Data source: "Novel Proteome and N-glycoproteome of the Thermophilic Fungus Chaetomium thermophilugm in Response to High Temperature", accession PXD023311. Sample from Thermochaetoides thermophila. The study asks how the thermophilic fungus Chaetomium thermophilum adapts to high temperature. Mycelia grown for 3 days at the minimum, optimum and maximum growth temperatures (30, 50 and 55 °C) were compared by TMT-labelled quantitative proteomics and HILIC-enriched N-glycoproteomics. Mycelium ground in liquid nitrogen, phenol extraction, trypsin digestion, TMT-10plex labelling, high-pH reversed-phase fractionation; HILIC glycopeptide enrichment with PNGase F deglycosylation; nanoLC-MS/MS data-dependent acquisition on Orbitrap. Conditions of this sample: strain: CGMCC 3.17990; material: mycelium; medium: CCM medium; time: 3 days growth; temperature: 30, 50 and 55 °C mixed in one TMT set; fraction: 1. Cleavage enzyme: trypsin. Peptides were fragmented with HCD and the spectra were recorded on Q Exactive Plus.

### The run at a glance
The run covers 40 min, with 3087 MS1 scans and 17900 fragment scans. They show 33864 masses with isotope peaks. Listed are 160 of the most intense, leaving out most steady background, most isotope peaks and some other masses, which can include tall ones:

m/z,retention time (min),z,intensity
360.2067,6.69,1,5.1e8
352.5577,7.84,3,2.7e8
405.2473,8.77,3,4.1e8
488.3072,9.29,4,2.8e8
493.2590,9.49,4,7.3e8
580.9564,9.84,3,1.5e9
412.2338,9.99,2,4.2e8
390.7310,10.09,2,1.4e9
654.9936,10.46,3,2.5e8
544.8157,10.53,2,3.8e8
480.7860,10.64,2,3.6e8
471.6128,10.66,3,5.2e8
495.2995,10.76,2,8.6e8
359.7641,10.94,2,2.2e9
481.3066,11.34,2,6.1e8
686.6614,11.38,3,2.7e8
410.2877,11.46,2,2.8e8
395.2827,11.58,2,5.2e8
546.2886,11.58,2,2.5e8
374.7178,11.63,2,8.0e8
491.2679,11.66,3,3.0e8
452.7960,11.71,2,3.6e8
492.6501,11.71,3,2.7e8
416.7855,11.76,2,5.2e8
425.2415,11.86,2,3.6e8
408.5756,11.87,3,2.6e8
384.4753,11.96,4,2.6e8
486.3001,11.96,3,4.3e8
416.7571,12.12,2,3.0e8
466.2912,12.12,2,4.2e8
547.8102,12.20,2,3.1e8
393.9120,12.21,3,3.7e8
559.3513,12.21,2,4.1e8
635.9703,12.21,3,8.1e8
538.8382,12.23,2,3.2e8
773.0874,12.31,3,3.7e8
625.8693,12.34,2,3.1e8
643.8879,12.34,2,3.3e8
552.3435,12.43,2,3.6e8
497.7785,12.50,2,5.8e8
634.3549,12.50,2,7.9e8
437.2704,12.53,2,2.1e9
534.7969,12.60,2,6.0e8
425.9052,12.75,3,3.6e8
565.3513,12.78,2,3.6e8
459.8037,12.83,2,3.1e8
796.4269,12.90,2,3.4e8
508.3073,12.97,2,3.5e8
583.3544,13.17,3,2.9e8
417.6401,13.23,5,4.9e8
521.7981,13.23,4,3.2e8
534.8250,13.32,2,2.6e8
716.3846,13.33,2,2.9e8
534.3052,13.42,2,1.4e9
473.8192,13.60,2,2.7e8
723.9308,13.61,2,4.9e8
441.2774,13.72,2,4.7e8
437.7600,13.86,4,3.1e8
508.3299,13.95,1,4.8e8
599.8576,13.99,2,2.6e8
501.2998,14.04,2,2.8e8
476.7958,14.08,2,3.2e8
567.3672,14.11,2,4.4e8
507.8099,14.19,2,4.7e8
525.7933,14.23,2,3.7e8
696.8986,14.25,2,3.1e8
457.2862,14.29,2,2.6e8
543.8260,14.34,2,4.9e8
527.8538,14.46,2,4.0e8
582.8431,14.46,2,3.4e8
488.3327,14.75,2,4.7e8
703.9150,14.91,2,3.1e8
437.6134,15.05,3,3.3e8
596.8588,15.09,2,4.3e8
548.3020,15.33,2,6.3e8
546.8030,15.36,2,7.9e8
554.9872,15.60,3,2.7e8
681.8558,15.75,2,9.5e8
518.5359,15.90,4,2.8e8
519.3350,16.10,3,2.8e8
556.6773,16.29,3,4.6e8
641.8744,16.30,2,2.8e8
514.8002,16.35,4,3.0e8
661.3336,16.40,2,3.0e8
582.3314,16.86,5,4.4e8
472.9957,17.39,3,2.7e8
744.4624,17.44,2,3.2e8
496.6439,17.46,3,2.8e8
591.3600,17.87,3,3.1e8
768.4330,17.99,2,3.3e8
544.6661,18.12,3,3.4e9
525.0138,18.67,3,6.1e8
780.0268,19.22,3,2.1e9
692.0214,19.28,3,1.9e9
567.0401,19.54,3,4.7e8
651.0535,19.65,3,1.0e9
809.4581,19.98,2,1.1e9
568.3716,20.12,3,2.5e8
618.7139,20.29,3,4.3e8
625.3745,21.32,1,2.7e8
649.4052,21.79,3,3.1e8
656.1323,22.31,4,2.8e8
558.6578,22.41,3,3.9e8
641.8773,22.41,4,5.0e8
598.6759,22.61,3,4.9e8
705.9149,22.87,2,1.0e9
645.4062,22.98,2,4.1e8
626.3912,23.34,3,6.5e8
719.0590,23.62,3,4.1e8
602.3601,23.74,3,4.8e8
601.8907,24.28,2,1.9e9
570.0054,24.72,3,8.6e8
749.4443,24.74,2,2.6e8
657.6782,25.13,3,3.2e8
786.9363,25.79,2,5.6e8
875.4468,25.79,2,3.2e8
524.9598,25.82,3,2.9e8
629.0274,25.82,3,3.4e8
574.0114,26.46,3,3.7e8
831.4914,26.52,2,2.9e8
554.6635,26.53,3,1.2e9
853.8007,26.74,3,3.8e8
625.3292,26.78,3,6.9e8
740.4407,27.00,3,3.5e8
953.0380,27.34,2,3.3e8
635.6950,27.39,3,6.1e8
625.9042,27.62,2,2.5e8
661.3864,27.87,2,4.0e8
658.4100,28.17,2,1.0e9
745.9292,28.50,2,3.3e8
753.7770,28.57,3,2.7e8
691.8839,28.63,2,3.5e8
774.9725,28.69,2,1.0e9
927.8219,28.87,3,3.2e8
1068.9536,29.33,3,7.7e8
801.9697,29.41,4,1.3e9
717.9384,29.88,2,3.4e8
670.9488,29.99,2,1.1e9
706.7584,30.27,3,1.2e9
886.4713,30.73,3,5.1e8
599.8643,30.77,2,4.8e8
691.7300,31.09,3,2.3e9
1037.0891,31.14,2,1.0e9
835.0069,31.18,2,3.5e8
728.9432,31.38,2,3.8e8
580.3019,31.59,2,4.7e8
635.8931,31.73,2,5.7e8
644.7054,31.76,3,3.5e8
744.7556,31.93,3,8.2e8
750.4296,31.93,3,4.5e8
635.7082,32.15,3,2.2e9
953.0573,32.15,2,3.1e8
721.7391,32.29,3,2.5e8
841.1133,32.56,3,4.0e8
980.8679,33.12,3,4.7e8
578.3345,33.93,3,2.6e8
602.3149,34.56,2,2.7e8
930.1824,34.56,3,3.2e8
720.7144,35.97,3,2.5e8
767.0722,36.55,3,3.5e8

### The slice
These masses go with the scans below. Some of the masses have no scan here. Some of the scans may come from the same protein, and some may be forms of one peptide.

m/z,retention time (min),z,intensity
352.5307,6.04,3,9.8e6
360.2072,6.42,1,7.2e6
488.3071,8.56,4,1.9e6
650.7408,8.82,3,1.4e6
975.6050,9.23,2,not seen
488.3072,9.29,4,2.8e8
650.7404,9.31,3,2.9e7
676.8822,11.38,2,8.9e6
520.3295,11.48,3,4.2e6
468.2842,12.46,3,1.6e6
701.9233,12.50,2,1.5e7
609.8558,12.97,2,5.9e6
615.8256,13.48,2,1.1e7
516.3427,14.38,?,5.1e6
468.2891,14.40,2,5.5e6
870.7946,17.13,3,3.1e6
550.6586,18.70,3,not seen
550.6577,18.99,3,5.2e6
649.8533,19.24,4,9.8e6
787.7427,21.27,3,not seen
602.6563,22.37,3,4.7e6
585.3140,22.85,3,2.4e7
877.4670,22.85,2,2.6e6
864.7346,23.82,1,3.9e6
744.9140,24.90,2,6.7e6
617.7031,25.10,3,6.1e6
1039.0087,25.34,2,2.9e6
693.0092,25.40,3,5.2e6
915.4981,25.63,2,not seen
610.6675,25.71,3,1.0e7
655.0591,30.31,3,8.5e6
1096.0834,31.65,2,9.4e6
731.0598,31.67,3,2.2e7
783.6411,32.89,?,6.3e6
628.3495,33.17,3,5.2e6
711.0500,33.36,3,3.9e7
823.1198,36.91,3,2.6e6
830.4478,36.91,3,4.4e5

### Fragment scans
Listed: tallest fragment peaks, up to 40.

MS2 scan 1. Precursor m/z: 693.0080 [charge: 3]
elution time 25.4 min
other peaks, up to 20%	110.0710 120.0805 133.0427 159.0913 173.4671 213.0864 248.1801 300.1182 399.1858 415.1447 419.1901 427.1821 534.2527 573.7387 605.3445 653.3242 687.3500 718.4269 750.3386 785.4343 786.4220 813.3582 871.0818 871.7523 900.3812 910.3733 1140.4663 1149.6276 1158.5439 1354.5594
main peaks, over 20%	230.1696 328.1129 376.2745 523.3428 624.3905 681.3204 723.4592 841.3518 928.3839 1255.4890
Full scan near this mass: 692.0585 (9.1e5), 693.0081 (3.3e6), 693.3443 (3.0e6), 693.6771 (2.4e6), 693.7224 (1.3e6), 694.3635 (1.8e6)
Identified fragments: y1 +K(tmt) = 376.2745, y2 +F = 523.3428, y3 +T = 624.3905, y4 +V = 723.4592, y8 = 1149.6276, b3 +(tmt)-C(cam)GS = 534.2527, b4 +F = 681.3204, b5 +C(cam) = 841.3518, b6 +S = 928.3839, b8 +PD = 1140.4663, b9 +D = 1255.4890, b10 +V = 1354.5594, b6-H2O = 910.3733, a4 = 653.3242, a5 = 813.3582, internal PD = 213.0864, internal SPD = 300.1182, internal PDD = 328.1129, internal SPDD = 415.1447, internal PDDV = 427.1821, immonium F = 120.0805, immonium C(cam) = 133.0427, intact tag = 230.1696
Putative peptide: (tmt)-C(cam)GSFC(cam)SPDDVVTFK(tmt)
Probability correct: 99%
Protein: Nucleoporin NUP170 (NUP170, G0S7B6, Chaetomium thermophilum)

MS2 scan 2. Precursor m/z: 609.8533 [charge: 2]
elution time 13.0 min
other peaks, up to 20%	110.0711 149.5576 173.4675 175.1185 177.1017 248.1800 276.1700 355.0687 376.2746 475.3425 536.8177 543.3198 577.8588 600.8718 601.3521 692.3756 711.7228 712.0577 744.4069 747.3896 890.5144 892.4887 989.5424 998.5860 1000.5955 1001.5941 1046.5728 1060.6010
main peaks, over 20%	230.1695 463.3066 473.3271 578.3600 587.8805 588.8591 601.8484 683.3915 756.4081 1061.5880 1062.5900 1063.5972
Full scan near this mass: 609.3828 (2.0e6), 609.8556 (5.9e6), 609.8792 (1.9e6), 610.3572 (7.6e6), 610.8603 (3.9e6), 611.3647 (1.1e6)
Identified fragments: y1 +K(tmt) = 376.2746, y2 +S = 463.3066, y4 +ND = 692.3756, y6 +SL = 892.4887, b5 = 756.4081, intact tag = 230.1695
Putative peptide: (tmt)-PSLNDSK(tmt)
Probability correct: 70%
Protein: Uncharacterized protein (CTHT_0066520, G0SGJ2, Chaetomium thermophilum), if the peptide is right

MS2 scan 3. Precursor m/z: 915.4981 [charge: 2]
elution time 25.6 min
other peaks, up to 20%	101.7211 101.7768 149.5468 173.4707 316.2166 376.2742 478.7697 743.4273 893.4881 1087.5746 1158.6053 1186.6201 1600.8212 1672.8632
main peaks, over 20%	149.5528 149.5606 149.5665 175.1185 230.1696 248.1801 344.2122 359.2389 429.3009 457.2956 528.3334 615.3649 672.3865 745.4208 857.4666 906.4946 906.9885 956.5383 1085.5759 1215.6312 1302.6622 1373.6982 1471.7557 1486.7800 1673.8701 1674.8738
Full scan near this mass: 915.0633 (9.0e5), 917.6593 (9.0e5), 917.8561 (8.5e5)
Identified fragments: y1 +R = 175.1185, y3 +AL = 359.2389, y7 = 745.4208, y10 +NVE = 1087.5746, y11 +A = 1158.6053, y12 +G = 1215.6312, y13 +S = 1302.6622, y14 +A = 1373.6982, y15 +I = 1486.7800, b1 +(tmt)-N = 344.2122, b2 +I = 457.2956, b3 +A = 528.3334, b4 +S = 615.3649, b5 +G = 672.3865, b6 +A = 743.4273, b7 +N = 857.4666, b8 +V = 956.5383, b9 +E = 1085.5759, b10 +T = 1186.6201, b13 +VAD = 1471.7557, a1 = 316.2166, a2 = 429.3009, precursor-H2O 2+ = 906.4946, precursor-NH3 2+ = 906.9885, intact tag = 230.1696
Putative peptide: (tmt)-NIASGANVETVADALR
Probability correct: 99%
Protein: Nucleoporin NUP170 (NUP170, G0S7B6, Chaetomium thermophilum)

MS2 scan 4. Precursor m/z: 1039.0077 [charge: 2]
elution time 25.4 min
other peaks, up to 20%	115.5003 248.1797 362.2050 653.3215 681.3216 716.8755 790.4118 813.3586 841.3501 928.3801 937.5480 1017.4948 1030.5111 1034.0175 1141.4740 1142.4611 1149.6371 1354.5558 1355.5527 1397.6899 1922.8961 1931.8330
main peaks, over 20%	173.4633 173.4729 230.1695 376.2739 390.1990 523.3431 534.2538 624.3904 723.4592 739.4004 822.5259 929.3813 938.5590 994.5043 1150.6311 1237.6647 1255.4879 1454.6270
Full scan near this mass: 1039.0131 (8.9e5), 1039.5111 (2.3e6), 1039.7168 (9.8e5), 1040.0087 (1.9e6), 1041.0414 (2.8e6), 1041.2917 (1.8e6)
The same neutral mass as scan 1, at another charge and at about the same time. The peaks in common include that scan's b6, b9, b10, y1, y2, y3, y4 and y8.
Identified fragments: y1 +K(tmt) = 376.2739, y2 +F = 523.3431, y3 +T = 624.3904, y4 +V = 723.4592, y5 +V = 822.5259, y6 +D = 937.5480, y8 +PD = 1149.6371, b1 +(tmt)-C(cam) = 390.1990, b3 +GS = 534.2538, b4 +F = 681.3216, b5 +C(cam) = 841.3501, b6 +S = 928.3801, b9 +PDD = 1255.4879, b10 +V = 1354.5558, a1 = 362.2050, a4 = 653.3215, a5 = 813.3586, intact tag = 230.1695, b10 13C = 1355.5527
Putative peptide: (tmt)-C(cam)GSFC(cam)SPDDVVTFK(tmt)
Probability correct: 99%
Protein: Nucleoporin NUP170 (NUP170, G0S7B6, Chaetomium thermophilum)

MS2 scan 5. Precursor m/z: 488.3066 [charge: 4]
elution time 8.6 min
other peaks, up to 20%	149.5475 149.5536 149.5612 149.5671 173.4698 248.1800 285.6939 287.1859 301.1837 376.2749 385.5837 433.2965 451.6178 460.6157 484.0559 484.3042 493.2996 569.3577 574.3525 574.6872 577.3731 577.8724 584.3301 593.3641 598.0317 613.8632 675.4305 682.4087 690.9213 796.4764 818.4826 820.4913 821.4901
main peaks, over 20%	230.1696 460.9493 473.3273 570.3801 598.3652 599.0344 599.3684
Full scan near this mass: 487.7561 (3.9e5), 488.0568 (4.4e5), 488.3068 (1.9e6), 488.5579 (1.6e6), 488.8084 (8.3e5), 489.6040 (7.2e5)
Identified fragments: y1 +K(tmt) = 376.2749, y2 +P = 473.3273, y3 +P = 570.3801, y3 2+ = 285.6939, y5 +PE = 796.4764, y6 2+ +K(tmt) = 577.3731, y8 2+ +PV = 675.4305, b3 2+ +(tmt)-SQR = 301.1837, b6 2+ +PVK(tmt) = 577.8724, b6 3+ = 385.5837, b8 2+ +PE = 690.9213, b8 3+ = 460.9493, b9 3+ +P = 493.2996, b3-NH3 = 584.3301, b6-NH3 2+ = 569.3577, intact tag = 230.1696
Putative peptide: (tmt)-SQRPVK(tmt)PEPPK(tmt)
Probability correct: 99%
Protein: Putative 60S ribosomal protein (CTHT_0070250, G0SHJ6, Chaetomium thermophilum)

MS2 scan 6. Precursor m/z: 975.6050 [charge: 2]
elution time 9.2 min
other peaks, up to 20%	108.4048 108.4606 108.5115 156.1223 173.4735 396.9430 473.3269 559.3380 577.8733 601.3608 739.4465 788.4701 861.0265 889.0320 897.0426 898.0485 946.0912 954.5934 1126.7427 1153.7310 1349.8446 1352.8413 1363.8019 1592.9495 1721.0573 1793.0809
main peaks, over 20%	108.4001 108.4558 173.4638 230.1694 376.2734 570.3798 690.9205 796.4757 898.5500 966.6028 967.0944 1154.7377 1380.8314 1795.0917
The same neutral mass as scan 5, in a different charge state. Shared peaks include that scan's b6 2+, b8 2+, y1, y2, y3 and y5.
Identified fragments: y1 +K(tmt) = 376.2734, y2 +P = 473.3269, y3 +P = 570.3798, y5 +PE = 796.4757, y6 +K(tmt) = 1153.7310, y8 +PV = 1349.8446, b3 +(tmt)-SQR = 601.3608, b6 +PVK(tmt) = 1154.7377, b6 2+ = 577.8733, b8 +PE = 1380.8314, b8 2+ = 690.9205, b9 2+ +P = 739.4465, b8-NH3 = 1363.8019, a6 = 1126.7427, a8 = 1352.8413, precursor-H2O 2+ = 966.6028, precursor-NH3 2+ = 967.0944, intact tag = 230.1694
Putative peptide: (tmt)-SQRPVK(tmt)PEPPK(tmt)
Probability correct: 99%
Protein: Putative 60S ribosomal protein (CTHT_0070250, G0SHJ6, Chaetomium thermophilum)

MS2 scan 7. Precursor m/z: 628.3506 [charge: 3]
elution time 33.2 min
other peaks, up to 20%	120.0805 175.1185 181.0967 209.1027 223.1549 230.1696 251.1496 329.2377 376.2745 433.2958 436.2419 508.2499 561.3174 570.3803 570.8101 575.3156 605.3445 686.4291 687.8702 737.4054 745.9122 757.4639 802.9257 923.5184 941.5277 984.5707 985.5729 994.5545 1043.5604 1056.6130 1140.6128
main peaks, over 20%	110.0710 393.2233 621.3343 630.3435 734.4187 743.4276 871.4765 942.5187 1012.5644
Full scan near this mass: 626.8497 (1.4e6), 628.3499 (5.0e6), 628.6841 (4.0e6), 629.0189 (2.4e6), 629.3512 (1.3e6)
Identified fragments: y1 +R = 175.1185, y3 +AF = 393.2233, y4 +D = 508.2499, y5 +I = 621.3343, y6 +L = 734.4187, y7 +H = 871.4765, y7 2+ = 436.2419, y8 +A = 942.5187, y9 +T = 1043.5604, y10 +P = 1140.6128, y10 2+ = 570.8101, b1 +(tmt)-V = 329.2377, b3 +WD = 630.3435, b4 +L = 743.4276, b6 +PT = 941.5277, b7 +A = 1012.5644, b8 2+ +H = 575.3156, b11 2+ +LID = 745.9122, b6-H2O = 923.5184, b7-H2O = 994.5545, a7 = 984.5707, internal AH = 209.1027, internal HL-CO = 223.1549, internal HL = 251.1496, immonium H = 110.0710, immonium F = 120.0805, intact tag = 230.1696
Putative peptide: (tmt)-VWDLPTAHLIDAFR
Probability correct: 99%
Protein: Putative U3 snoRNP protein (CTHT_0037800, G0S872, Chaetomium thermophilum)

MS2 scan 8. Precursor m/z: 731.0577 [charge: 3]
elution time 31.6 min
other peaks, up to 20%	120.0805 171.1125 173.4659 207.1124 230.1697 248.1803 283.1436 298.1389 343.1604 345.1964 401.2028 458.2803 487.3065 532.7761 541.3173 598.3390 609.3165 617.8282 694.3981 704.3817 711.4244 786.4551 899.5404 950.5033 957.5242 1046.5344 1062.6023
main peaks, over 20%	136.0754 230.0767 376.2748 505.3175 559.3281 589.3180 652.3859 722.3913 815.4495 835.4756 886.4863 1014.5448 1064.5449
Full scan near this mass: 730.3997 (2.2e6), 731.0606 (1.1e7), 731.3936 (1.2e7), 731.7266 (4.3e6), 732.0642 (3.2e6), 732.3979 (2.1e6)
Identified fragments: y1 +K(tmt) = 376.2748, y2 +E = 505.3175, y3 +F = 652.3859, y4 +Y = 815.4495, y5 +A = 886.4863, y6 +A = 957.5242, y7 +G = 1014.5448, b1 +(tmt)-D = 345.1964, b2 +I = 458.2803, b3 +T = 559.3281, b4 +Y = 722.3913, b5 +L = 835.4756, b6 +N(deam) = 950.5033, b7 +N = 1064.5449, y2-H2O = 487.3065, b3-H2O = 541.3173, b4-H2O = 704.3817, b7-H2O = 1046.5344, a4 = 694.3981, internal LG = 171.1125, internal N(deam)N = 230.0767, internal LN(deam)N = 343.1604, immonium F = 120.0805, immonium Y = 136.0754, intact tag = 230.1697
Putative peptide: (tmt)-DITYLN(deam)NLGAAYFEK(tmt)
Probability correct: 95%
Protein: Putative heat shock protein (CTHT_0055270, G0SBY8, Chaetomium thermophilum)

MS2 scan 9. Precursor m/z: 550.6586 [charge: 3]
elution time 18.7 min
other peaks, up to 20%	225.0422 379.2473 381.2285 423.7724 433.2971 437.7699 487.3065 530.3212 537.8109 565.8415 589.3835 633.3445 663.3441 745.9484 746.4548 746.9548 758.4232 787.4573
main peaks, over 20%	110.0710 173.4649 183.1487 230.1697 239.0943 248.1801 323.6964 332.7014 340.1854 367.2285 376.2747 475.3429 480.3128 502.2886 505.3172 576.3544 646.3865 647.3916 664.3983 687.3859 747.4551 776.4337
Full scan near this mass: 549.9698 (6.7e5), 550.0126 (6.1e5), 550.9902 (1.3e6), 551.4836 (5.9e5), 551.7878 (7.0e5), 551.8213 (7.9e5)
Identified fragments: y1 +K(tmt) = 376.2747, y2 +E = 505.3172, y3 +A = 576.3544, y4 +A = 647.3916, y5 +E = 776.4337, b1 +(tmt)-H = 367.2285, b2 +I = 480.3128, b4 +PS = 664.3983, b4 2+ = 332.7014, b5 2+ +P = 381.2285, b6 2+ +L = 437.7699, b7 2+ +E = 502.2886, b8 2+ +A = 537.8109, y2-H2O = 487.3065, y5-H2O = 758.4232, b4-H2O = 646.3865, b4-H2O 2+ = 323.6964, internal PLE = 340.1854, immonium H = 110.0710, intact tag = 230.1697
Putative peptide: (tmt)-HIPSPLEAAEK(tmt)
Probability correct: 99%
Protein: 116 kDa u5 small nuclear ribonucleoprotein component-like protein (CTHT_0054900, G0SBV2, Chaetomium thermophilum)

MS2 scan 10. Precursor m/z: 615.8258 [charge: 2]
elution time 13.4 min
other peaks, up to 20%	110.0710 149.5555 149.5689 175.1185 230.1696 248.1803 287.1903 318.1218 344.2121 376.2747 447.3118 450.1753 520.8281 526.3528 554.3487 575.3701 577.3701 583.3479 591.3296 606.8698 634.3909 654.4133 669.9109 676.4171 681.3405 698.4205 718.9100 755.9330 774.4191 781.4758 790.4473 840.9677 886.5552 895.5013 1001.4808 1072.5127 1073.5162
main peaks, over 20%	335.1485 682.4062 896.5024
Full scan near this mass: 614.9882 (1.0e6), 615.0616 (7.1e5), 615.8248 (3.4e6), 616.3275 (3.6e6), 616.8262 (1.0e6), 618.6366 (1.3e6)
Identified fragments: y1 +R = 175.1185, y2 +C(cam) = 335.1485, y3 +N(deam) = 450.1753, b1 +(tmt)-G = 287.1903, b2 +G = 344.2121, b4 +PL = 554.3487, b5 +Q = 682.4062, b6 +V = 781.4758, b7 +N(deam) = 896.5024, y2-NH3 = 318.1218, a4 = 526.3528, a5 = 654.4133, intact tag = 230.1696
Putative peptide: (tmt)-GGPLQVN(deam)C(cam)R
Probability correct: 99%
Protein: Phenol 2-monooxygenase-like protein (CTHT_0053520, G0SDZ2, Chaetomium thermophilum)

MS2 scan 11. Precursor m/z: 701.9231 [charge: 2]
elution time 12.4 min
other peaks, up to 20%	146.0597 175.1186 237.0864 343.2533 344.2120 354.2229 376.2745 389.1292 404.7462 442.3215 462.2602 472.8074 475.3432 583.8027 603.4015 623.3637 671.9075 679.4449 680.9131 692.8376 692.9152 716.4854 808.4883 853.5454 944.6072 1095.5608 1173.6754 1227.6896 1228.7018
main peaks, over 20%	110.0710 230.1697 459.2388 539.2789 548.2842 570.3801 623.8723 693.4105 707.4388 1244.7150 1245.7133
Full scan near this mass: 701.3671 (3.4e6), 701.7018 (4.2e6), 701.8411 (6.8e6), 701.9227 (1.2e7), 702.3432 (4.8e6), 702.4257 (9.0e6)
Identified fragments: y1 +R = 175.1186, y6 = 944.6072, y6 2+ = 472.8074, b1 +(tmt)-N = 344.2120, b2 +D = 459.2388, precursor-H2O 2+ = 692.9152, precursor-NH3 2+ = 693.4105, intact tag = 230.1697
Putative peptide: (tmt)-NDLEAVK(tmt)R
Probability correct: 90%
Protein: Putative heat shock protein (CTHT_0055270, G0SBY8, Chaetomium thermophilum)

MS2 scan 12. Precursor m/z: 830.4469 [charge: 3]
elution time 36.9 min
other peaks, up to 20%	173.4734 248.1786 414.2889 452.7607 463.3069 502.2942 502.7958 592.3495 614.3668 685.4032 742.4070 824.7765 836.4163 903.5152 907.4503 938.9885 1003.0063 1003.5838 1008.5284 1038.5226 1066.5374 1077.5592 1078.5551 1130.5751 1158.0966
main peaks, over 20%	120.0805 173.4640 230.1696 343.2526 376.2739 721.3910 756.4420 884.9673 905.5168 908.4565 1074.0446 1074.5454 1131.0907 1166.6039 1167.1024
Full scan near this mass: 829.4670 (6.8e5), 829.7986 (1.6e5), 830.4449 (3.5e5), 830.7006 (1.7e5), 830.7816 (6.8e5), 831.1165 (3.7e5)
Identified fragments: none made
Putative peptide: unidentified

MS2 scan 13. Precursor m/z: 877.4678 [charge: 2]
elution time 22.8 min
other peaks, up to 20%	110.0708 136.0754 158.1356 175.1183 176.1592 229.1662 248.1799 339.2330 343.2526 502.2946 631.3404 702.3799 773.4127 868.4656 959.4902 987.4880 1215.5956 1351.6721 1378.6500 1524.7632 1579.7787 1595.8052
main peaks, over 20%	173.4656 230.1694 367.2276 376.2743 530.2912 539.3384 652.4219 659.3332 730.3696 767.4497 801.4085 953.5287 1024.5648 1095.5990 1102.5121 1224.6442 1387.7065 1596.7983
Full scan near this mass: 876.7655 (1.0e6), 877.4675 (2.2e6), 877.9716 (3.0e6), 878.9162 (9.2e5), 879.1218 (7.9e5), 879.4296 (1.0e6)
Identified fragments: y1 +K(tmt) = 376.2743, y2 +Y = 539.3384, y3 +L = 652.4219, y4 +D = 767.4497, y5 +W = 953.5287, y6 +A = 1024.5648, y7 +A = 1095.5990, y8 +E = 1224.6442, y9 +Y = 1387.7065, b1 +(tmt)-H = 367.2276, b2 +Y = 530.2912, b3 +E = 659.3332, b4 +A = 730.3696, b5 +A = 801.4085, b6 +W = 987.4880, b7 +D = 1102.5121, b8 +L = 1215.5956, b9 +Y = 1378.6500, a1 = 339.2330, a2 = 502.2946, a3 = 631.3404, a4 = 702.3799, a5 = 773.4127, a6 = 959.4902, precursor-H2O 2+ = 868.4656, immonium H = 110.0708, immonium Y = 136.0754, intact tag = 230.1694
Putative peptide: (tmt)-HYEAAWDLYK(tmt)
Probability correct: 99%
Protein: Putative heat shock protein (CTHT_0055270, G0SBY8, Chaetomium thermophilum)

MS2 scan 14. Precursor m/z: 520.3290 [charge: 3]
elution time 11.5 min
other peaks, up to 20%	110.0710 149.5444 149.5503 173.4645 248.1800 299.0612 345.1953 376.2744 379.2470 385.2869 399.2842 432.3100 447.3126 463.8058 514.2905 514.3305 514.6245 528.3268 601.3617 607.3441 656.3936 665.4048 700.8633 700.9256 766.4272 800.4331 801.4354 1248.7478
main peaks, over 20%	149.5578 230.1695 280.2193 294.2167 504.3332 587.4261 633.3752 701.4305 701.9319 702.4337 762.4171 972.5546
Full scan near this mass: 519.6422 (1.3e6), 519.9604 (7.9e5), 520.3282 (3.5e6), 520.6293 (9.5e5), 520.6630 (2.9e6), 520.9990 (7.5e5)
Identified fragments: y1 +K(tmt) = 376.2744, y2 +A = 447.3126, y3 +G = 504.3332, y4 +E = 633.3752, y5 +E = 762.4171, y7 +PI = 972.5546, b1 +(tmt)-K(tmt) = 587.4261, b1 2+ = 294.2167, b3 2+ +PI = 399.2842, b4 2+ +E = 463.8058, b5 2+ +E = 528.3268, precursor-H2O 3+ = 514.3305, intact tag = 230.1695
Putative peptide: (tmt)-K(tmt)PIEEGAK(tmt)
Probability correct: 99%
Protein: 116 kDa u5 small nuclear ribonucleoprotein component-like protein (CTHT_0054900, G0SBV2, Chaetomium thermophilum)

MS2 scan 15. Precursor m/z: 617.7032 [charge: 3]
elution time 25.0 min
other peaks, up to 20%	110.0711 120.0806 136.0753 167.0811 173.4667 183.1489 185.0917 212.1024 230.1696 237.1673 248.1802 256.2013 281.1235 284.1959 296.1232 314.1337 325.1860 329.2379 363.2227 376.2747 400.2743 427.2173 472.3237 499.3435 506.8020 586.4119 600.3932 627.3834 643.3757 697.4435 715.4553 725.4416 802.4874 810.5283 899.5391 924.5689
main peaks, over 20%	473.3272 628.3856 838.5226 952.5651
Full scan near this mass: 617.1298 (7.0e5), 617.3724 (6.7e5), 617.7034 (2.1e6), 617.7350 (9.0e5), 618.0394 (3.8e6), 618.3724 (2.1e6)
Identified fragments: y1 +K(tmt) = 376.2747, y2 +P = 473.3272, y2 2+ = 237.1673, y3 +L = 586.4119, y4 +E = 715.4553, y5 +S = 802.4874, y6 +P = 899.5391, b1 +(tmt)-V = 329.2379, b2 +A = 400.2743, b3 +V = 499.3435, b4 +E = 628.3856, b5 +P = 725.4416, b6 +I = 838.5226, b7 +N = 952.5651, y4-H2O = 697.4435, a4 = 600.3932, a6 = 810.5283, a7 = 924.5689, internal PS-H2O = 167.0811, internal PS = 185.0917, internal NP = 212.1024, internal PSE-H2O = 296.1232, internal PSE = 314.1337, internal PIN = 325.1860, internal PSEL = 427.2173, intact tag = 230.1696
Putative peptide: (tmt)-VAVEPINPSELPK(tmt)
Probability correct: 99%
Protein: 116 kDa u5 small nuclear ribonucleoprotein component-like protein (CTHT_0054900, G0SBV2, Chaetomium thermophilum)

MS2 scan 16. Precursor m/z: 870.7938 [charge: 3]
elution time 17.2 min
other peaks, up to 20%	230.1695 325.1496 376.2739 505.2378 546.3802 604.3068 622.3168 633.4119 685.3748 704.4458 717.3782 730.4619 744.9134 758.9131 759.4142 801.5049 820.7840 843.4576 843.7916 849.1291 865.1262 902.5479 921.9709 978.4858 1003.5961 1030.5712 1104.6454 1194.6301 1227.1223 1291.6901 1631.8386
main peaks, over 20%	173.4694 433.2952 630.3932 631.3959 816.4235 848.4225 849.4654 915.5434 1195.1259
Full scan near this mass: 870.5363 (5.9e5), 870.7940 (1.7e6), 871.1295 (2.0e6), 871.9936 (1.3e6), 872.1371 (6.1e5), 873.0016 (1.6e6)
Identified fragments: y1 +K(tmt) = 376.2739, y2 +G = 433.2952, y3 +I = 546.3802, y4 +S = 633.4119, y5 +A = 704.4458, y7 +PN = 915.5434, y8 +D = 1030.5712, y11 +GGF = 1291.6901, b11 2+ = 717.3782, b13 2+ +FD = 848.4225, b13-CH4SO = 1631.8386, precursor-CH4SO 3+ = 849.4654, precursor-NH3 3+ = 865.1262, intact tag = 230.1695
Putative peptide: (tmt)-AM(ox)EK(tmt)EAGGAGGFDPNASIGK(tmt)
Probability correct: 90%
Protein: Putative heat shock protein (CTHT_0055270, G0SBY8, Chaetomium thermophilum)

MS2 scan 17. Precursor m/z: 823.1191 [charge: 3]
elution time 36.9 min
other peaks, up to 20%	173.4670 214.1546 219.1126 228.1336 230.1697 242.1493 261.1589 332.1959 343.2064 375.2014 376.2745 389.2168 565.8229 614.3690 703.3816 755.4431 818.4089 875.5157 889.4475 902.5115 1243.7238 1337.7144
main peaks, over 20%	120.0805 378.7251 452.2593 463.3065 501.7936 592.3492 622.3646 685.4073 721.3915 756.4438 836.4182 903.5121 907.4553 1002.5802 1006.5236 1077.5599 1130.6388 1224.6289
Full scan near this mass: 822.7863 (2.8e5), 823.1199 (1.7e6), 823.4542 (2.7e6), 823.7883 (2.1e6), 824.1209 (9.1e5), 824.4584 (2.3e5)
Identified fragments: y1 +K(tmt) = 376.2745, y2 +S = 463.3065, y3 +E = 592.3492, y4 +E = 721.3915, y5 +D = 836.4182, y6 +A = 907.4553, y7 +V = 1006.5236, y8 +A = 1077.5599, y9 +F = 1224.6289, y10 +L = 1337.7144, b4 = 614.3690, b5 +A = 685.4073, b6 +A = 756.4438, b7 +F = 903.5121, b8 +V = 1002.5802, b9 +Q = 1130.6388, b10 +L = 1243.7238, y4-H2O = 703.3816, y5-H2O = 818.4089, y6-H2O = 889.4475, a7 = 875.5157, internal QL-CO = 214.1546, internal AF = 219.1126, internal VQ = 228.1336, internal QL = 242.1493, internal LF = 261.1589, internal LFA = 332.1959, internal FVQ = 375.2014, internal QLF = 389.2168, immonium F = 120.0805, intact tag = 230.1697
Putative peptide: (tmt)-LAAEAAFVQLFAVADEESK(tmt)
Probability correct: 99%
Protein: Ribosomal protein L19 (CTHT_0047080, G0S9T3, Chaetomium thermophilum)

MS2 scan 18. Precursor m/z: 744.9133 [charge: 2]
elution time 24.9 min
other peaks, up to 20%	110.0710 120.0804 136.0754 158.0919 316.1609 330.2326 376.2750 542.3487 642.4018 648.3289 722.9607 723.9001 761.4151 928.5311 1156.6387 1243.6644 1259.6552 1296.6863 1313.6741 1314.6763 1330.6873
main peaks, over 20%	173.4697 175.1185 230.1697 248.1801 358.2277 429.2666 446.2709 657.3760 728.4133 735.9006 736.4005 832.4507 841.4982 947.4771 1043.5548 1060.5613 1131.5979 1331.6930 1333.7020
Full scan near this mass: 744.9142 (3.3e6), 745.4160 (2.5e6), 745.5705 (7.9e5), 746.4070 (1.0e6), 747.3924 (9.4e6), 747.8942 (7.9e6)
Identified fragments: y1 +R = 175.1185, y4 +LSA = 446.2709, y6 +SD = 648.3289, y7 +L = 761.4151, y8 +A = 832.4507, y9 +D = 947.4771, y10 +I = 1060.5613, y11 +A = 1131.5979, b1 +(tmt)-Q = 358.2277, b2 +A = 429.2666, b3 +I = 542.3487, b4 +D = 657.3760, b5 +A = 728.4133, b6 +L = 841.4982, b7 +S = 928.5311, b8 +D = 1043.5548, b9 +L = 1156.6387, b10 +S = 1243.6644, y1-NH3 = 158.0919, y3-NH3 = 316.1609, b11-H2O = 1296.6863, a1 = 330.2326, precursor-H2O 2+ = 735.9006, precursor-NH3 2+ = 736.4005, intact tag = 230.1697
Putative peptide: (tmt)-QAIDALSDLSAR
Probability correct: 99%
Protein: Ribosomal protein L19 (CTHT_0047080, G0S9T3, Chaetomium thermophilum)

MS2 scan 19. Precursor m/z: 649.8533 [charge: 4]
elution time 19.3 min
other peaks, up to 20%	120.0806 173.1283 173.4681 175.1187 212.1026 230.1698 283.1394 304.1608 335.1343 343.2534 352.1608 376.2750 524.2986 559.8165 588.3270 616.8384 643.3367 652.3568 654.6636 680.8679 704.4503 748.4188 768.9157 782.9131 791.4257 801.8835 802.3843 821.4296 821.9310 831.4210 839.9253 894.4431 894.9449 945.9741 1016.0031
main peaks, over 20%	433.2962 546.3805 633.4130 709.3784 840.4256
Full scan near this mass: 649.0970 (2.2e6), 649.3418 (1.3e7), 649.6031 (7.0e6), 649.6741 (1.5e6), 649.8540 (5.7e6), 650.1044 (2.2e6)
Identified fragments: y1 +K(tmt) = 376.2750, y2 +G = 433.2962, y3 +I = 546.3805, y4 +S = 633.4130, y5 +A = 704.4503, b5 2+ = 524.2986, b6 2+ +A = 559.8165, b7 2+ +G = 588.3270, b8 2+ +G = 616.8384, b9 2+ +A = 652.3568, b10 2+ +G = 680.8679, b11 2+ +G = 709.3784, b12 2+ +F = 782.9131, b13 2+ +D = 840.4256, b15 2+ +PN = 945.9741, b13-H2O 2+ = 831.4210, b17-H2O 2+ = 1016.0031, internal PN = 212.1026, internal PNA = 283.1394, immonium F = 120.0806, intact tag = 230.1698
Putative peptide: (tmt)-AMEK(tmt)EAGGAGGFDPNASIGK(tmt) at M+2
Probability correct: 99%
Protein: Putative heat shock protein (CTHT_0055270, G0SBY8, Chaetomium thermophilum)

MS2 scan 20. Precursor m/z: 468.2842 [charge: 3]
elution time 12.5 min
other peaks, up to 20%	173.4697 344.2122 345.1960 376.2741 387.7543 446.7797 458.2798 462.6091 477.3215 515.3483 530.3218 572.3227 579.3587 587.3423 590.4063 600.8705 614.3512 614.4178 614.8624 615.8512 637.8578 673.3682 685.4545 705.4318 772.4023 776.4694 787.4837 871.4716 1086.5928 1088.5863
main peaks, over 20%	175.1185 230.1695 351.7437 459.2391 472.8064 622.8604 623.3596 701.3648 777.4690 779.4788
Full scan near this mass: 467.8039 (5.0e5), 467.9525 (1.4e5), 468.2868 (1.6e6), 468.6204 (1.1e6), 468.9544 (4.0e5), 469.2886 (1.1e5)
Same neutral mass as scan 11, at another charge and at about the same time. Recurring here: scan 11's b1, b2, y1 and y6 2+.
Identified fragments: y1 +R = 175.1185, y4 2+ +AVK(tmt) = 351.7437, y6 2+ +LE = 472.8064, y7 2+ +D = 530.3218, b1 +(tmt)-N = 344.2122, b2 +D = 459.2391, b3 +L = 572.3227, b4 +E = 701.3648, b5 +A = 772.4023, b6 +V = 871.4716, b7 2+ +K(tmt) = 614.8624, y2-NH3 = 515.3483, y3-NH3 = 614.4178, y4-NH3 = 685.4545, a4 = 673.3682, precursor-NH3 3+ = 462.6091, intact tag = 230.1695
Putative peptide: (tmt)-NDLEAVK(tmt)R
Probability correct: 99%
Protein: Putative heat shock protein (CTHT_0055270, G0SBY8, Chaetomium thermophilum)

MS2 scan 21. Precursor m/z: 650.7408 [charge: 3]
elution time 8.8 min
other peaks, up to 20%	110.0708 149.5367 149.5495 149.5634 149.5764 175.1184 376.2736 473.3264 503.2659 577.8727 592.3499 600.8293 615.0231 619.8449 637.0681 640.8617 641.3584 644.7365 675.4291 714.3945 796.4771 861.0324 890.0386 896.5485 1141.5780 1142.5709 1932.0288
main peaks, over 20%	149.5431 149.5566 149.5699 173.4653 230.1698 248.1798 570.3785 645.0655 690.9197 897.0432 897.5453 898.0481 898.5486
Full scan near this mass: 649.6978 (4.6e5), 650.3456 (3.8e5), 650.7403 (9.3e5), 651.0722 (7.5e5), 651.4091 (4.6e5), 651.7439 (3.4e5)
The same neutral mass as scan 5, at another charge and at about the same time. The peaks in common include that scan's b6 2+, b8 2+, y1, y2, y3, y5 and y8 2+.
Identified fragments: y1 +K(tmt) = 376.2736, y2 +P = 473.3264, y3 +P = 570.3785, y5 +PE = 796.4771, y8 2+ +PVK(tmt) = 675.4291, b6 2+ = 577.8727, b8 2+ +PE = 690.9197, precursor-H2O 3+ = 644.7365, precursor-NH3 3+ = 645.0655, intact tag = 230.1698
Putative peptide: (tmt)-SQRPVK(tmt)PEPPK(tmt)
Probability correct: 99%
Protein: Putative 60S ribosomal protein (CTHT_0070250, G0SHJ6, Chaetomium thermophilum)

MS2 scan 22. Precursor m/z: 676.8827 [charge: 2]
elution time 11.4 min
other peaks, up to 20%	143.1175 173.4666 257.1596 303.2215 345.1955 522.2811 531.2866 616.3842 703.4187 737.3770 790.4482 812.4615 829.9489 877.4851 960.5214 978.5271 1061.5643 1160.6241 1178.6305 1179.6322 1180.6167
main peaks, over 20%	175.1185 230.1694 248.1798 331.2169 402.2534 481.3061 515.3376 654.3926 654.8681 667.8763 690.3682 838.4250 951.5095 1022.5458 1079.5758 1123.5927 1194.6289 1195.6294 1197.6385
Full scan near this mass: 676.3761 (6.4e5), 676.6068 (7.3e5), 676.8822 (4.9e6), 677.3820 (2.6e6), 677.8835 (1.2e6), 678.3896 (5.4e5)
Identified fragments: y1 +R = 175.1185, y7 = 737.3770, y8 +T = 838.4250, y9 +L = 951.5095, y10 +A = 1022.5458, b1 +(tmt)-T = 331.2169, b2 +A = 402.2534, b3 +L = 515.3376, b4 +T = 616.3842, b5 +S = 703.4187, b6 +S = 790.4482, b7 +S = 877.4851, b8 +T = 978.5271, b9 +T = 1079.5758, y2-NH3 = 257.1596, b8-H2O = 960.5214, b9-H2O = 1061.5643, b10-H2O = 1160.6241, a1 = 303.2215, precursor-H2O 2+ = 667.8763, intact tag = 230.1694
Putative peptide: (tmt)-TALTSSSTTVR
Probability correct: 99%
Protein: Ribosomal protein L19 (CTHT_0047080, G0S9T3, Chaetomium thermophilum)

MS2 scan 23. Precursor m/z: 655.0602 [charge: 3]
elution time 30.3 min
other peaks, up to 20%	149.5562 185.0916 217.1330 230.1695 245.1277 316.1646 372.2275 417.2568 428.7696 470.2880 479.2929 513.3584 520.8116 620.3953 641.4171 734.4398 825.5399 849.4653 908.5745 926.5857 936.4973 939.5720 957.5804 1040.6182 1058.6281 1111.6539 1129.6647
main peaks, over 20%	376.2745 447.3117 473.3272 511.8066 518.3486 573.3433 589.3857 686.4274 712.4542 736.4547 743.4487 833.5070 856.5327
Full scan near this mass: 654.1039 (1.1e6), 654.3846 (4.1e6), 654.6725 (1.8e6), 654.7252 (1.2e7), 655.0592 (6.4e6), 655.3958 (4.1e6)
Identified fragments: y1 +K(tmt) = 376.2745, y2 +A = 447.3117, y3 +A = 518.3486, y4 +A = 589.3857, y5 +F = 736.4547, y6 +P = 833.5070, y6 2+ = 417.2568, b3 +(tmt)-TIE = 573.3433, b4 +I = 686.4274, b5 +G = 743.4487, b6 +L = 856.5327, b7 +T = 957.5804, b8 +T = 1058.6281, b9 +A = 1129.6647, b7-H2O = 939.5720, b8-H2O = 1040.6182, b9-H2O = 1111.6539, internal PF-CO = 217.1330, internal PF = 245.1277, internal APF = 316.1646, intact tag = 230.1695
Putative peptide: (tmt)-TIEIGLTTAPFAAAK(tmt) at M+1
Probability correct: 99%
Protein: Nucleoporin NUP170 (NUP170, G0S7B6, Chaetomium thermophilum)

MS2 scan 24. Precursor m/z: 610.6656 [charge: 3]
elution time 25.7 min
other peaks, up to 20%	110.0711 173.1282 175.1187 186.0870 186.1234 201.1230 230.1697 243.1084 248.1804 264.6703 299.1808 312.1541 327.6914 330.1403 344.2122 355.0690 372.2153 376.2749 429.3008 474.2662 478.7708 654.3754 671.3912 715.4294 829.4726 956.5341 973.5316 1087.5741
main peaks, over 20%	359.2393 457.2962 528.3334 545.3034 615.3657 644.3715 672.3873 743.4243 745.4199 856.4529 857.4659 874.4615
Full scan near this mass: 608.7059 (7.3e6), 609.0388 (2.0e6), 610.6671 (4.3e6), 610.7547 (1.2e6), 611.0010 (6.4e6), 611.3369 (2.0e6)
The same neutral mass as scan 3, at another charge and at about the same time. Shared peaks include scan 3's b5, b6, b7, b8, y1, y3, y7 and y10.
Identified fragments: y1 +R = 175.1187, y3 +AL = 359.2393, y4 +D = 474.2662, y5 +A = 545.3034, y6 +V = 644.3715, y7 +T = 745.4199, y8 +E = 874.4615, y9 +V = 973.5316, y10 +N = 1087.5741, b1 +(tmt)-N = 344.2122, b2 +I = 457.2962, b3 +A = 528.3334, b4 +S = 615.3657, b5 +G = 672.3873, b6 +A = 743.4243, b7 +N = 857.4659, b8 +V = 956.5341, y8-H2O = 856.4529, b5-H2O = 654.3754, a2 = 429.3008, a6 = 715.4294, a7 = 829.4726, internal TV-CO = 173.1282, internal AN = 186.0870, internal TV = 201.1230, internal GAN = 243.1084, internal SGAN = 330.1403, intact tag = 230.1697
Putative peptide: (tmt)-NIASGANVETVADALR
Probability correct: 99%
Protein: Nucleoporin NUP170 (NUP170, G0S7B6, Chaetomium thermophilum)

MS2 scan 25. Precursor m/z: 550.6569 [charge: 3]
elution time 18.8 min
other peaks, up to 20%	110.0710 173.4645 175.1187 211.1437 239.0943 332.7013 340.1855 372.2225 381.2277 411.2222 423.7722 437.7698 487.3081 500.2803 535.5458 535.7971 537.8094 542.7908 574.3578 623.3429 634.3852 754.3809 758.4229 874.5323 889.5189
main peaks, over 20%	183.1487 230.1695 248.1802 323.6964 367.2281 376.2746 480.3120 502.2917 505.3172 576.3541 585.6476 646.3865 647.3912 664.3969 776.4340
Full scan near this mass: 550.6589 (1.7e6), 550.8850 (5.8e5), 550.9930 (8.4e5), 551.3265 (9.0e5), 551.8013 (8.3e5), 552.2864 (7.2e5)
Same precursor as scan 9 and at about the same time. Recurring here: that scan's b6 2+, b7 2+, b8 2+, y1, y2, y3, y4 and y5.
Identified fragments: y1 +K(tmt) = 376.2746, y2 +E = 505.3172, y3 +A = 576.3541, y4 +A = 647.3912, y5 +E = 776.4340, y6 +L = 889.5189, b1 +(tmt)-H = 367.2281, b2 +I = 480.3120, b4 +PS = 664.3969, b4 2+ = 332.7013, b5 2+ +P = 381.2277, b6 +L = 874.5323, b6 2+ = 437.7698, b7 2+ +E = 502.2917, b8 2+ +A = 537.8094, y2-H2O = 487.3081, y5-H2O = 758.4229, b4-H2O = 646.3865, b4-H2O 2+ = 323.6964, b5-H2O 2+ = 372.2225, internal IP-CO = 183.1487, internal IP = 211.1437, internal PLE = 340.1855, internal PLEA = 411.2222, immonium H = 110.0710, intact tag = 230.1695
Putative peptide: (tmt)-HIPSPLEAAEK(tmt)
Probability correct: 99%
Protein: 116 kDa u5 small nuclear ribonucleoprotein component-like protein (CTHT_0054900, G0SBV2, Chaetomium thermophilum)

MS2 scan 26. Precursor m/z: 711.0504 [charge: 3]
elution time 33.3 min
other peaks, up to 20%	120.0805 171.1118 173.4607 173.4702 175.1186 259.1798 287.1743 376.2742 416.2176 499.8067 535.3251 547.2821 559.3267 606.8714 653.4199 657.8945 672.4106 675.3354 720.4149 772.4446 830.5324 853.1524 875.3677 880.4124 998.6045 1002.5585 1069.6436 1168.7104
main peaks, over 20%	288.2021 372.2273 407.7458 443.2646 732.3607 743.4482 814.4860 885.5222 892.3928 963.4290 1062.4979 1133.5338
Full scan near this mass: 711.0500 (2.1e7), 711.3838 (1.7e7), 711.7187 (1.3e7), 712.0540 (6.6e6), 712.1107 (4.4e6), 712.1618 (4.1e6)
Identified fragments: y1 +R = 175.1186, y2 +L = 288.2021, y5 +GSD = 547.2821, y6 +Q = 675.3354, y7 +G = 732.3607, y8 +C(cam) = 892.3928, y9 +A = 963.4290, y10 +V = 1062.4979, y11 +A = 1133.5338, b3 +(tmt)-VET = 559.3267, b4 +I = 672.4106, b5 +A = 743.4482, b6 +A = 814.4860, b7 +A = 885.5222, b8 +L = 998.6045, b9 +A = 1069.6436, b10 +V = 1168.7104, y8-NH3 = 875.3677, internal AV = 171.1118
Putative peptide: (tmt)-VETIAAALAVAC(cam)GQGSDLR
Probability correct: 99%
Protein: Nucleoporin NUP170 (NUP170, G0S7B6, Chaetomium thermophilum)

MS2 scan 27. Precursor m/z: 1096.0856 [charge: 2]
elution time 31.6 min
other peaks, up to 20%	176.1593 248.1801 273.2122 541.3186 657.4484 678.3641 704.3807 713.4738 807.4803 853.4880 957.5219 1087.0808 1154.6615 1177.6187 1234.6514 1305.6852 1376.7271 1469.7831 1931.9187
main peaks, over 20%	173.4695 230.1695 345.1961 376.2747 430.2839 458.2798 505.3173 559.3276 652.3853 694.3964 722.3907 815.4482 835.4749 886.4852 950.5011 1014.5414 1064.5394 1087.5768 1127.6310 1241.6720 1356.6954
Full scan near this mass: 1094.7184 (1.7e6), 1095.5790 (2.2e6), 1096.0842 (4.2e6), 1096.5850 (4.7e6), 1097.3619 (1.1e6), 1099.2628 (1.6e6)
Same neutral mass as scan 8, in a different charge state and at about the same time. Shared peaks include scan 8's b7, y1, y2, y3, y4, y5, y6 and y7.
Identified fragments: y1 +K(tmt) = 376.2747, y2 +E = 505.3173, y3 +F = 652.3853, y4 +Y = 815.4482, y5 +A = 886.4852, y6 +A = 957.5219, y7 +G = 1014.5414, y8 +L = 1127.6310, y9 +N = 1241.6720, y10 +N(deam) = 1356.6954, y11 +L = 1469.7831, b1 +(tmt)-D = 345.1961, b2 +I = 458.2798, b3 +T = 559.3276, b4 +Y = 722.3907, b5 +L = 835.4749, b6 +N(deam) = 950.5011, b7 +N = 1064.5394, b8 +L = 1177.6187, b9 +G = 1234.6514, b10 +A = 1305.6852, b11 +A = 1376.7271, b3-H2O = 541.3186, b4-H2O = 704.3807, a2 = 430.2839, a4 = 694.3964, a5 = 807.4803, precursor-H2O 2+ = 1087.0808, precursor-NH3 2+ = 1087.5768, intact tag = 230.1695
Putative peptide: (tmt)-DITYLN(deam)NLGAAYFEK(tmt)
Probability correct: 99%
Protein: Putative heat shock protein (CTHT_0055270, G0SBY8, Chaetomium thermophilum)

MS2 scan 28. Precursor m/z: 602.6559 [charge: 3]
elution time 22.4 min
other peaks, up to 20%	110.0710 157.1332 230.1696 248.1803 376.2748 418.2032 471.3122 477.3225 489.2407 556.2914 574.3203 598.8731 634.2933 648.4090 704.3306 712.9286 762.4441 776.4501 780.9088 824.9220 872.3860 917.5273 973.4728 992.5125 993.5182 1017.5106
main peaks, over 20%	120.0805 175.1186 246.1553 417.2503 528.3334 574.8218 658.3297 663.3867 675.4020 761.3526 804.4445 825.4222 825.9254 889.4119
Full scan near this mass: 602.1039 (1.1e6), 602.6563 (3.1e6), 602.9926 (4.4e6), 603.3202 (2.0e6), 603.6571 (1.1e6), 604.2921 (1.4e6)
Identified fragments: y1 +R = 175.1186, y2 +A = 246.1553, y5 +PWE = 658.3297, y8 +LSD = 973.4728, b3 2+ +(tmt)-K(tmt)MD = 417.2503, b6 2+ +LSD = 574.8218, b9 2+ +PWE = 780.9088, intact tag = 230.1696
Putative peptide: (tmt)-K(tmt)MDLSDPWEAR
Probability correct: 90%
Protein: Ribosomal protein L19 (CTHT_0047080, G0S9T3, Chaetomium thermophilum)

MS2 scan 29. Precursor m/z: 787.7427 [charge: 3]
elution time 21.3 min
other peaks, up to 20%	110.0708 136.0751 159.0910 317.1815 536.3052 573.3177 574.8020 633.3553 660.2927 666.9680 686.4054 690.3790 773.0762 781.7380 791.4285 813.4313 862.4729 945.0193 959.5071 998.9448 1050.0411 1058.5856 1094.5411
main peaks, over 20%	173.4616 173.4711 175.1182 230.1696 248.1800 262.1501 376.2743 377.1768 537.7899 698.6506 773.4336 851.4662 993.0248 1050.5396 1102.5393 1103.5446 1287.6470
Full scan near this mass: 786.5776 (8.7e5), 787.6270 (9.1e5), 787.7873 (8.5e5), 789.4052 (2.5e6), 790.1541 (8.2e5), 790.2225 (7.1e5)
Identified fragments: y1 +R = 175.1182, y2 +S = 262.1501, y3 +D = 377.1768, y6 +PAN(deam) = 660.2927, y8 2+ +GK(tmt) = 537.7899, b4 = 573.3177, b5 +L = 686.4054, b6 +S = 773.4336, b7 +W = 959.5071, b8 +V = 1058.5856, b10 +ND = 1287.6470, b12 2+ +GK(tmt) = 851.4662, b15 2+ +PAN(deam) = 993.0248, b16 2+ +D = 1050.5396, precursor-H2O 3+ = 781.7380, immonium W = 159.0910, intact tag = 230.1696
Putative peptide: (tmt)-GNTALSWVNDGK(tmt)PAN(deam)DSR
Probability correct: 98%
Protein: Nucleoporin NUP170 (NUP170, G0S7B6, Chaetomium thermophilum)

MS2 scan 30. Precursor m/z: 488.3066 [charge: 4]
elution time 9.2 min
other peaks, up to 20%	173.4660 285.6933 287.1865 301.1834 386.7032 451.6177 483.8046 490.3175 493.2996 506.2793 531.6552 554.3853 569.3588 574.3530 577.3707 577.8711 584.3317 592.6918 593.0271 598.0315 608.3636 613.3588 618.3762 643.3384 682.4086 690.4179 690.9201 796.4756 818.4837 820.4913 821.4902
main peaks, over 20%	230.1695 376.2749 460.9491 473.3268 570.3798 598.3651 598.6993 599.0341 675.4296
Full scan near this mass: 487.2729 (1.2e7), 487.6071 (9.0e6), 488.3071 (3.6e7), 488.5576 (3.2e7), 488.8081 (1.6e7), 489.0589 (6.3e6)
Same precursor as scan 5. The peaks in common include that scan's b9 3+, y1, y2, y3, y3 2+, y5, y6 2+ and y8 2+.
Identified fragments: y1 +K(tmt) = 376.2749, y2 +P = 473.3268, y3 +P = 570.3798, y3 2+ = 285.6933, y5 +PE = 796.4756, y6 2+ +K(tmt) = 577.3707, y8 2+ +PV = 675.4296, b3 2+ +(tmt)-SQR = 301.1834, b6 2+ +PVK(tmt) = 577.8711, b8 2+ +PE = 690.9201, b8 3+ = 460.9491, b9 3+ +P = 493.2996, b3-NH3 = 584.3317, b6-NH3 2+ = 569.3588, precursor-H2O 4+ = 483.8046, internal PVK(tmt) = 554.3853, intact tag = 230.1695
Putative peptide: (tmt)-SQRPVK(tmt)PEPPK(tmt)
Probability correct: 99%
Protein: Putative 60S ribosomal protein (CTHT_0070250, G0SHJ6, Chaetomium thermophilum)

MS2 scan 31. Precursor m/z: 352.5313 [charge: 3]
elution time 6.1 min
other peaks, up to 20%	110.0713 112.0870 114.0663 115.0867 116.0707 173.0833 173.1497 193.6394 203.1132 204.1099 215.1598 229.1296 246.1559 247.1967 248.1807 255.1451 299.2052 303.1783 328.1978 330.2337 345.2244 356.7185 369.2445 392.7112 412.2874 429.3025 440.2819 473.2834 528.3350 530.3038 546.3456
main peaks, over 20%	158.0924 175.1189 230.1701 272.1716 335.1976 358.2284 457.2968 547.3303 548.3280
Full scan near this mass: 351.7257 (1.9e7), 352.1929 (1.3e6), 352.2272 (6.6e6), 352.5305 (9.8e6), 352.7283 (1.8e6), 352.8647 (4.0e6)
Identified fragments: y1 +R = 175.1189, y2 +P = 272.1716, b1 2+ +(tmt)-R = 193.6394, b4 2+ +APD = 335.1976, b5 2+ +D = 392.7112, y1-NH3 = 158.0924, y2-NH3 = 255.1451, b2-NH3 = 440.2819, immonium R-NH3 = 112.0870, intact tag = 230.1701
Putative peptide: (tmt)-RAPDDPR
Probability correct: 95%
Protein: Putative heat shock protein (CTHT_0055270, G0SBY8, Chaetomium thermophilum)

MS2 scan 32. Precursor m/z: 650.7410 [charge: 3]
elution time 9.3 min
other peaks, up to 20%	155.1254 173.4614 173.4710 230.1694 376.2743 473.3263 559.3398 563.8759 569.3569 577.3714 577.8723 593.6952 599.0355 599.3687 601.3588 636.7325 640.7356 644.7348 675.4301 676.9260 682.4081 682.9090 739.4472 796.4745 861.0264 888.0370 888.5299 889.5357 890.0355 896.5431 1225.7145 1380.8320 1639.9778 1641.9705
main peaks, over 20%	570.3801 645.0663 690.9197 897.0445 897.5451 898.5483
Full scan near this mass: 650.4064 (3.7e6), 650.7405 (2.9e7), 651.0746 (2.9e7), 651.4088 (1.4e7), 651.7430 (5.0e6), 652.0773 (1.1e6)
Same precursor as scan 21. Recurring here: that scan's b6 2+, b8 2+, y1, y2, y3, y5 and y8 2+.
Identified fragments: y1 +K(tmt) = 376.2743, y2 +P = 473.3263, y3 +P = 570.3801, y5 +PE = 796.4745, y6 2+ +K(tmt) = 577.3714, y8 2+ +PV = 675.4301, b3 +(tmt)-SQR = 601.3588, b6 2+ +PVK(tmt) = 577.8723, b8 +PE = 1380.8320, b8 2+ = 690.9197, b9 2+ +P = 739.4472, b6-NH3 2+ = 569.3569, precursor-H2O 3+ = 644.7348, precursor-NH3 3+ = 645.0663, intact tag = 230.1694
Putative peptide: (tmt)-SQRPVK(tmt)PEPPK(tmt)
Probability correct: 99%
Protein: Putative 60S ribosomal protein (CTHT_0070250, G0SHJ6, Chaetomium thermophilum)

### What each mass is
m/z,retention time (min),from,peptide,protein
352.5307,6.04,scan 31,(tmt)-RAPDDPR,Putative heat shock protein (G0SBY8)
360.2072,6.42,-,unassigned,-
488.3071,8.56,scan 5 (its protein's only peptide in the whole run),(tmt)-SQRPVK(tmt)PEPPK(tmt),Putative 60S ribosomal protein (G0SHJ6) (rests on one peptide)
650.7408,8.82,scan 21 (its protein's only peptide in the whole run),(tmt)-SQRPVK(tmt)PEPPK(tmt),Putative 60S ribosomal protein (G0SHJ6) (rests on one peptide)
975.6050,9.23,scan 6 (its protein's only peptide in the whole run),(tmt)-SQRPVK(tmt)PEPPK(tmt),Putative 60S ribosomal protein (G0SHJ6) (rests on one peptide)
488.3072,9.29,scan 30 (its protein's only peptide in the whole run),(tmt)-SQRPVK(tmt)PEPPK(tmt),Putative 60S ribosomal protein (G0SHJ6) (rests on one peptide)
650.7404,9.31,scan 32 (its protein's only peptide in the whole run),(tmt)-SQRPVK(tmt)PEPPK(tmt),Putative 60S ribosomal protein (G0SHJ6) (rests on one peptide)
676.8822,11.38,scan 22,(tmt)-TALTSSSTTVR,Ribosomal protein L19 (G0S9T3)
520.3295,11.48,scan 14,(tmt)-K(tmt)PIEEGAK(tmt),116 kDa u5 small nuclear ribonucleoprotein component-like protein (G0SBV2)
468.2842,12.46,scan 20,(tmt)-NDLEAVK(tmt)R,Putative heat shock protein (G0SBY8)
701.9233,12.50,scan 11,(tmt)-NDLEAVK(tmt)R,Putative heat shock protein (G0SBY8)
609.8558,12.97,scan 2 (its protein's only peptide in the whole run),(tmt)-PSLNDSK(tmt) (uncertain),"Uncharacterized protein (G0SGJ2), if the peptide is right (rests on one peptide)"
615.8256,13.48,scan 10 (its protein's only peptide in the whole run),(tmt)-GGPLQVN(deam)C(cam)R,Phenol 2-monooxygenase-like protein (G0SDZ2) (rests on one peptide)
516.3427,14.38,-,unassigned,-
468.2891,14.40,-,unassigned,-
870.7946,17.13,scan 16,(tmt)-AM(ox)EK(tmt)EAGGAGGFDPNASIGK(tmt),Putative heat shock protein (G0SBY8)
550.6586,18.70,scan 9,(tmt)-HIPSPLEAAEK(tmt),116 kDa u5 small nuclear ribonucleoprotein component-like protein (G0SBV2)
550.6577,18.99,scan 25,(tmt)-HIPSPLEAAEK(tmt),116 kDa u5 small nuclear ribonucleoprotein component-like protein (G0SBV2)
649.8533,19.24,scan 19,(tmt)-AMEK(tmt)EAGGAGGFDPNASIGK(tmt) at M+2,Putative heat shock protein (G0SBY8)
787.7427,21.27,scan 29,(tmt)-GNTALSWVNDGK(tmt)PAN(deam)DSR,NUP170
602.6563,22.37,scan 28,(tmt)-K(tmt)MDLSDPWEAR,Ribosomal protein L19 (G0S9T3)
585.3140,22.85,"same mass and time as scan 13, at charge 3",(tmt)-HYEAAWDLYK(tmt),Putative heat shock protein (G0SBY8)
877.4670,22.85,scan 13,(tmt)-HYEAAWDLYK(tmt),Putative heat shock protein (G0SBY8)
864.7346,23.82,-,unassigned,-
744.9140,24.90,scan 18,(tmt)-QAIDALSDLSAR,Ribosomal protein L19 (G0S9T3)
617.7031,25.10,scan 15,(tmt)-VAVEPINPSELPK(tmt),116 kDa u5 small nuclear ribonucleoprotein component-like protein (G0SBV2)
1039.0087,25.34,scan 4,(tmt)-C(cam)GSFC(cam)SPDDVVTFK(tmt),NUP170
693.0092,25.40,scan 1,(tmt)-C(cam)GSFC(cam)SPDDVVTFK(tmt),NUP170
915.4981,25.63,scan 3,(tmt)-NIASGANVETVADALR,NUP170
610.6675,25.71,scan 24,(tmt)-NIASGANVETVADALR,NUP170
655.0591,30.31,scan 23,(tmt)-TIEIGLTTAPFAAAK(tmt) at M+1,NUP170
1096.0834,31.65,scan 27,(tmt)-DITYLN(deam)NLGAAYFEK(tmt),Putative heat shock protein (G0SBY8)
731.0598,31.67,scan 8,(tmt)-DITYLN(deam)NLGAAYFEK(tmt),Putative heat shock protein (G0SBY8)
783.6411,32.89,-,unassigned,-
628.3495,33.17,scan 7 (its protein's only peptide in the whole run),(tmt)-VWDLPTAHLIDAFR,Putative U3 snoRNP protein (G0S872) (rests on one peptide)
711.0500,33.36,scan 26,(tmt)-VETIAAALAVAC(cam)GQGSDLR,NUP170
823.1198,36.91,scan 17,(tmt)-LAAEAAFVQLFAVADEESK(tmt),Ribosomal protein L19 (G0S9T3)
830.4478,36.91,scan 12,unassigned,-

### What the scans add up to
- Scans 1, 3, 4, 23, 24, 26 and 29: 5 peptides of Nucleoporin NUP170 (NUP170, G0S7B6, Chaetomium thermophilum). These scans cover residues 525-539, 608-626, 826-841, 844-857 and 928-945 of its 1416 residues.
- Scans 8, 11, 13, 16, 19, 20, 27 and 31: 5 peptides of Putative heat shock protein (CTHT_0055270, G0SBY8, Chaetomium thermophilum). These scans cover residues 110-137, 279-303 and 420-426 of its 583 residues.
- Scans 9, 14, 15 and 25: 3 peptides of 116 kDa u5 small nuclear ribonucleoprotein component-like protein (CTHT_0054900, G0SBV2, Chaetomium thermophilum). These scans cover residues 403-410, 481-491 and 636-648 of its 986 residues.
- Scans 17, 18, 22 and 28: 4 peptides of Ribosomal protein L19 (CTHT_0047080, G0S9T3, Chaetomium thermophilum). These scans cover residues 21-31, 602-613, 1204-1214 and 2582-2600 of its 2898 residues.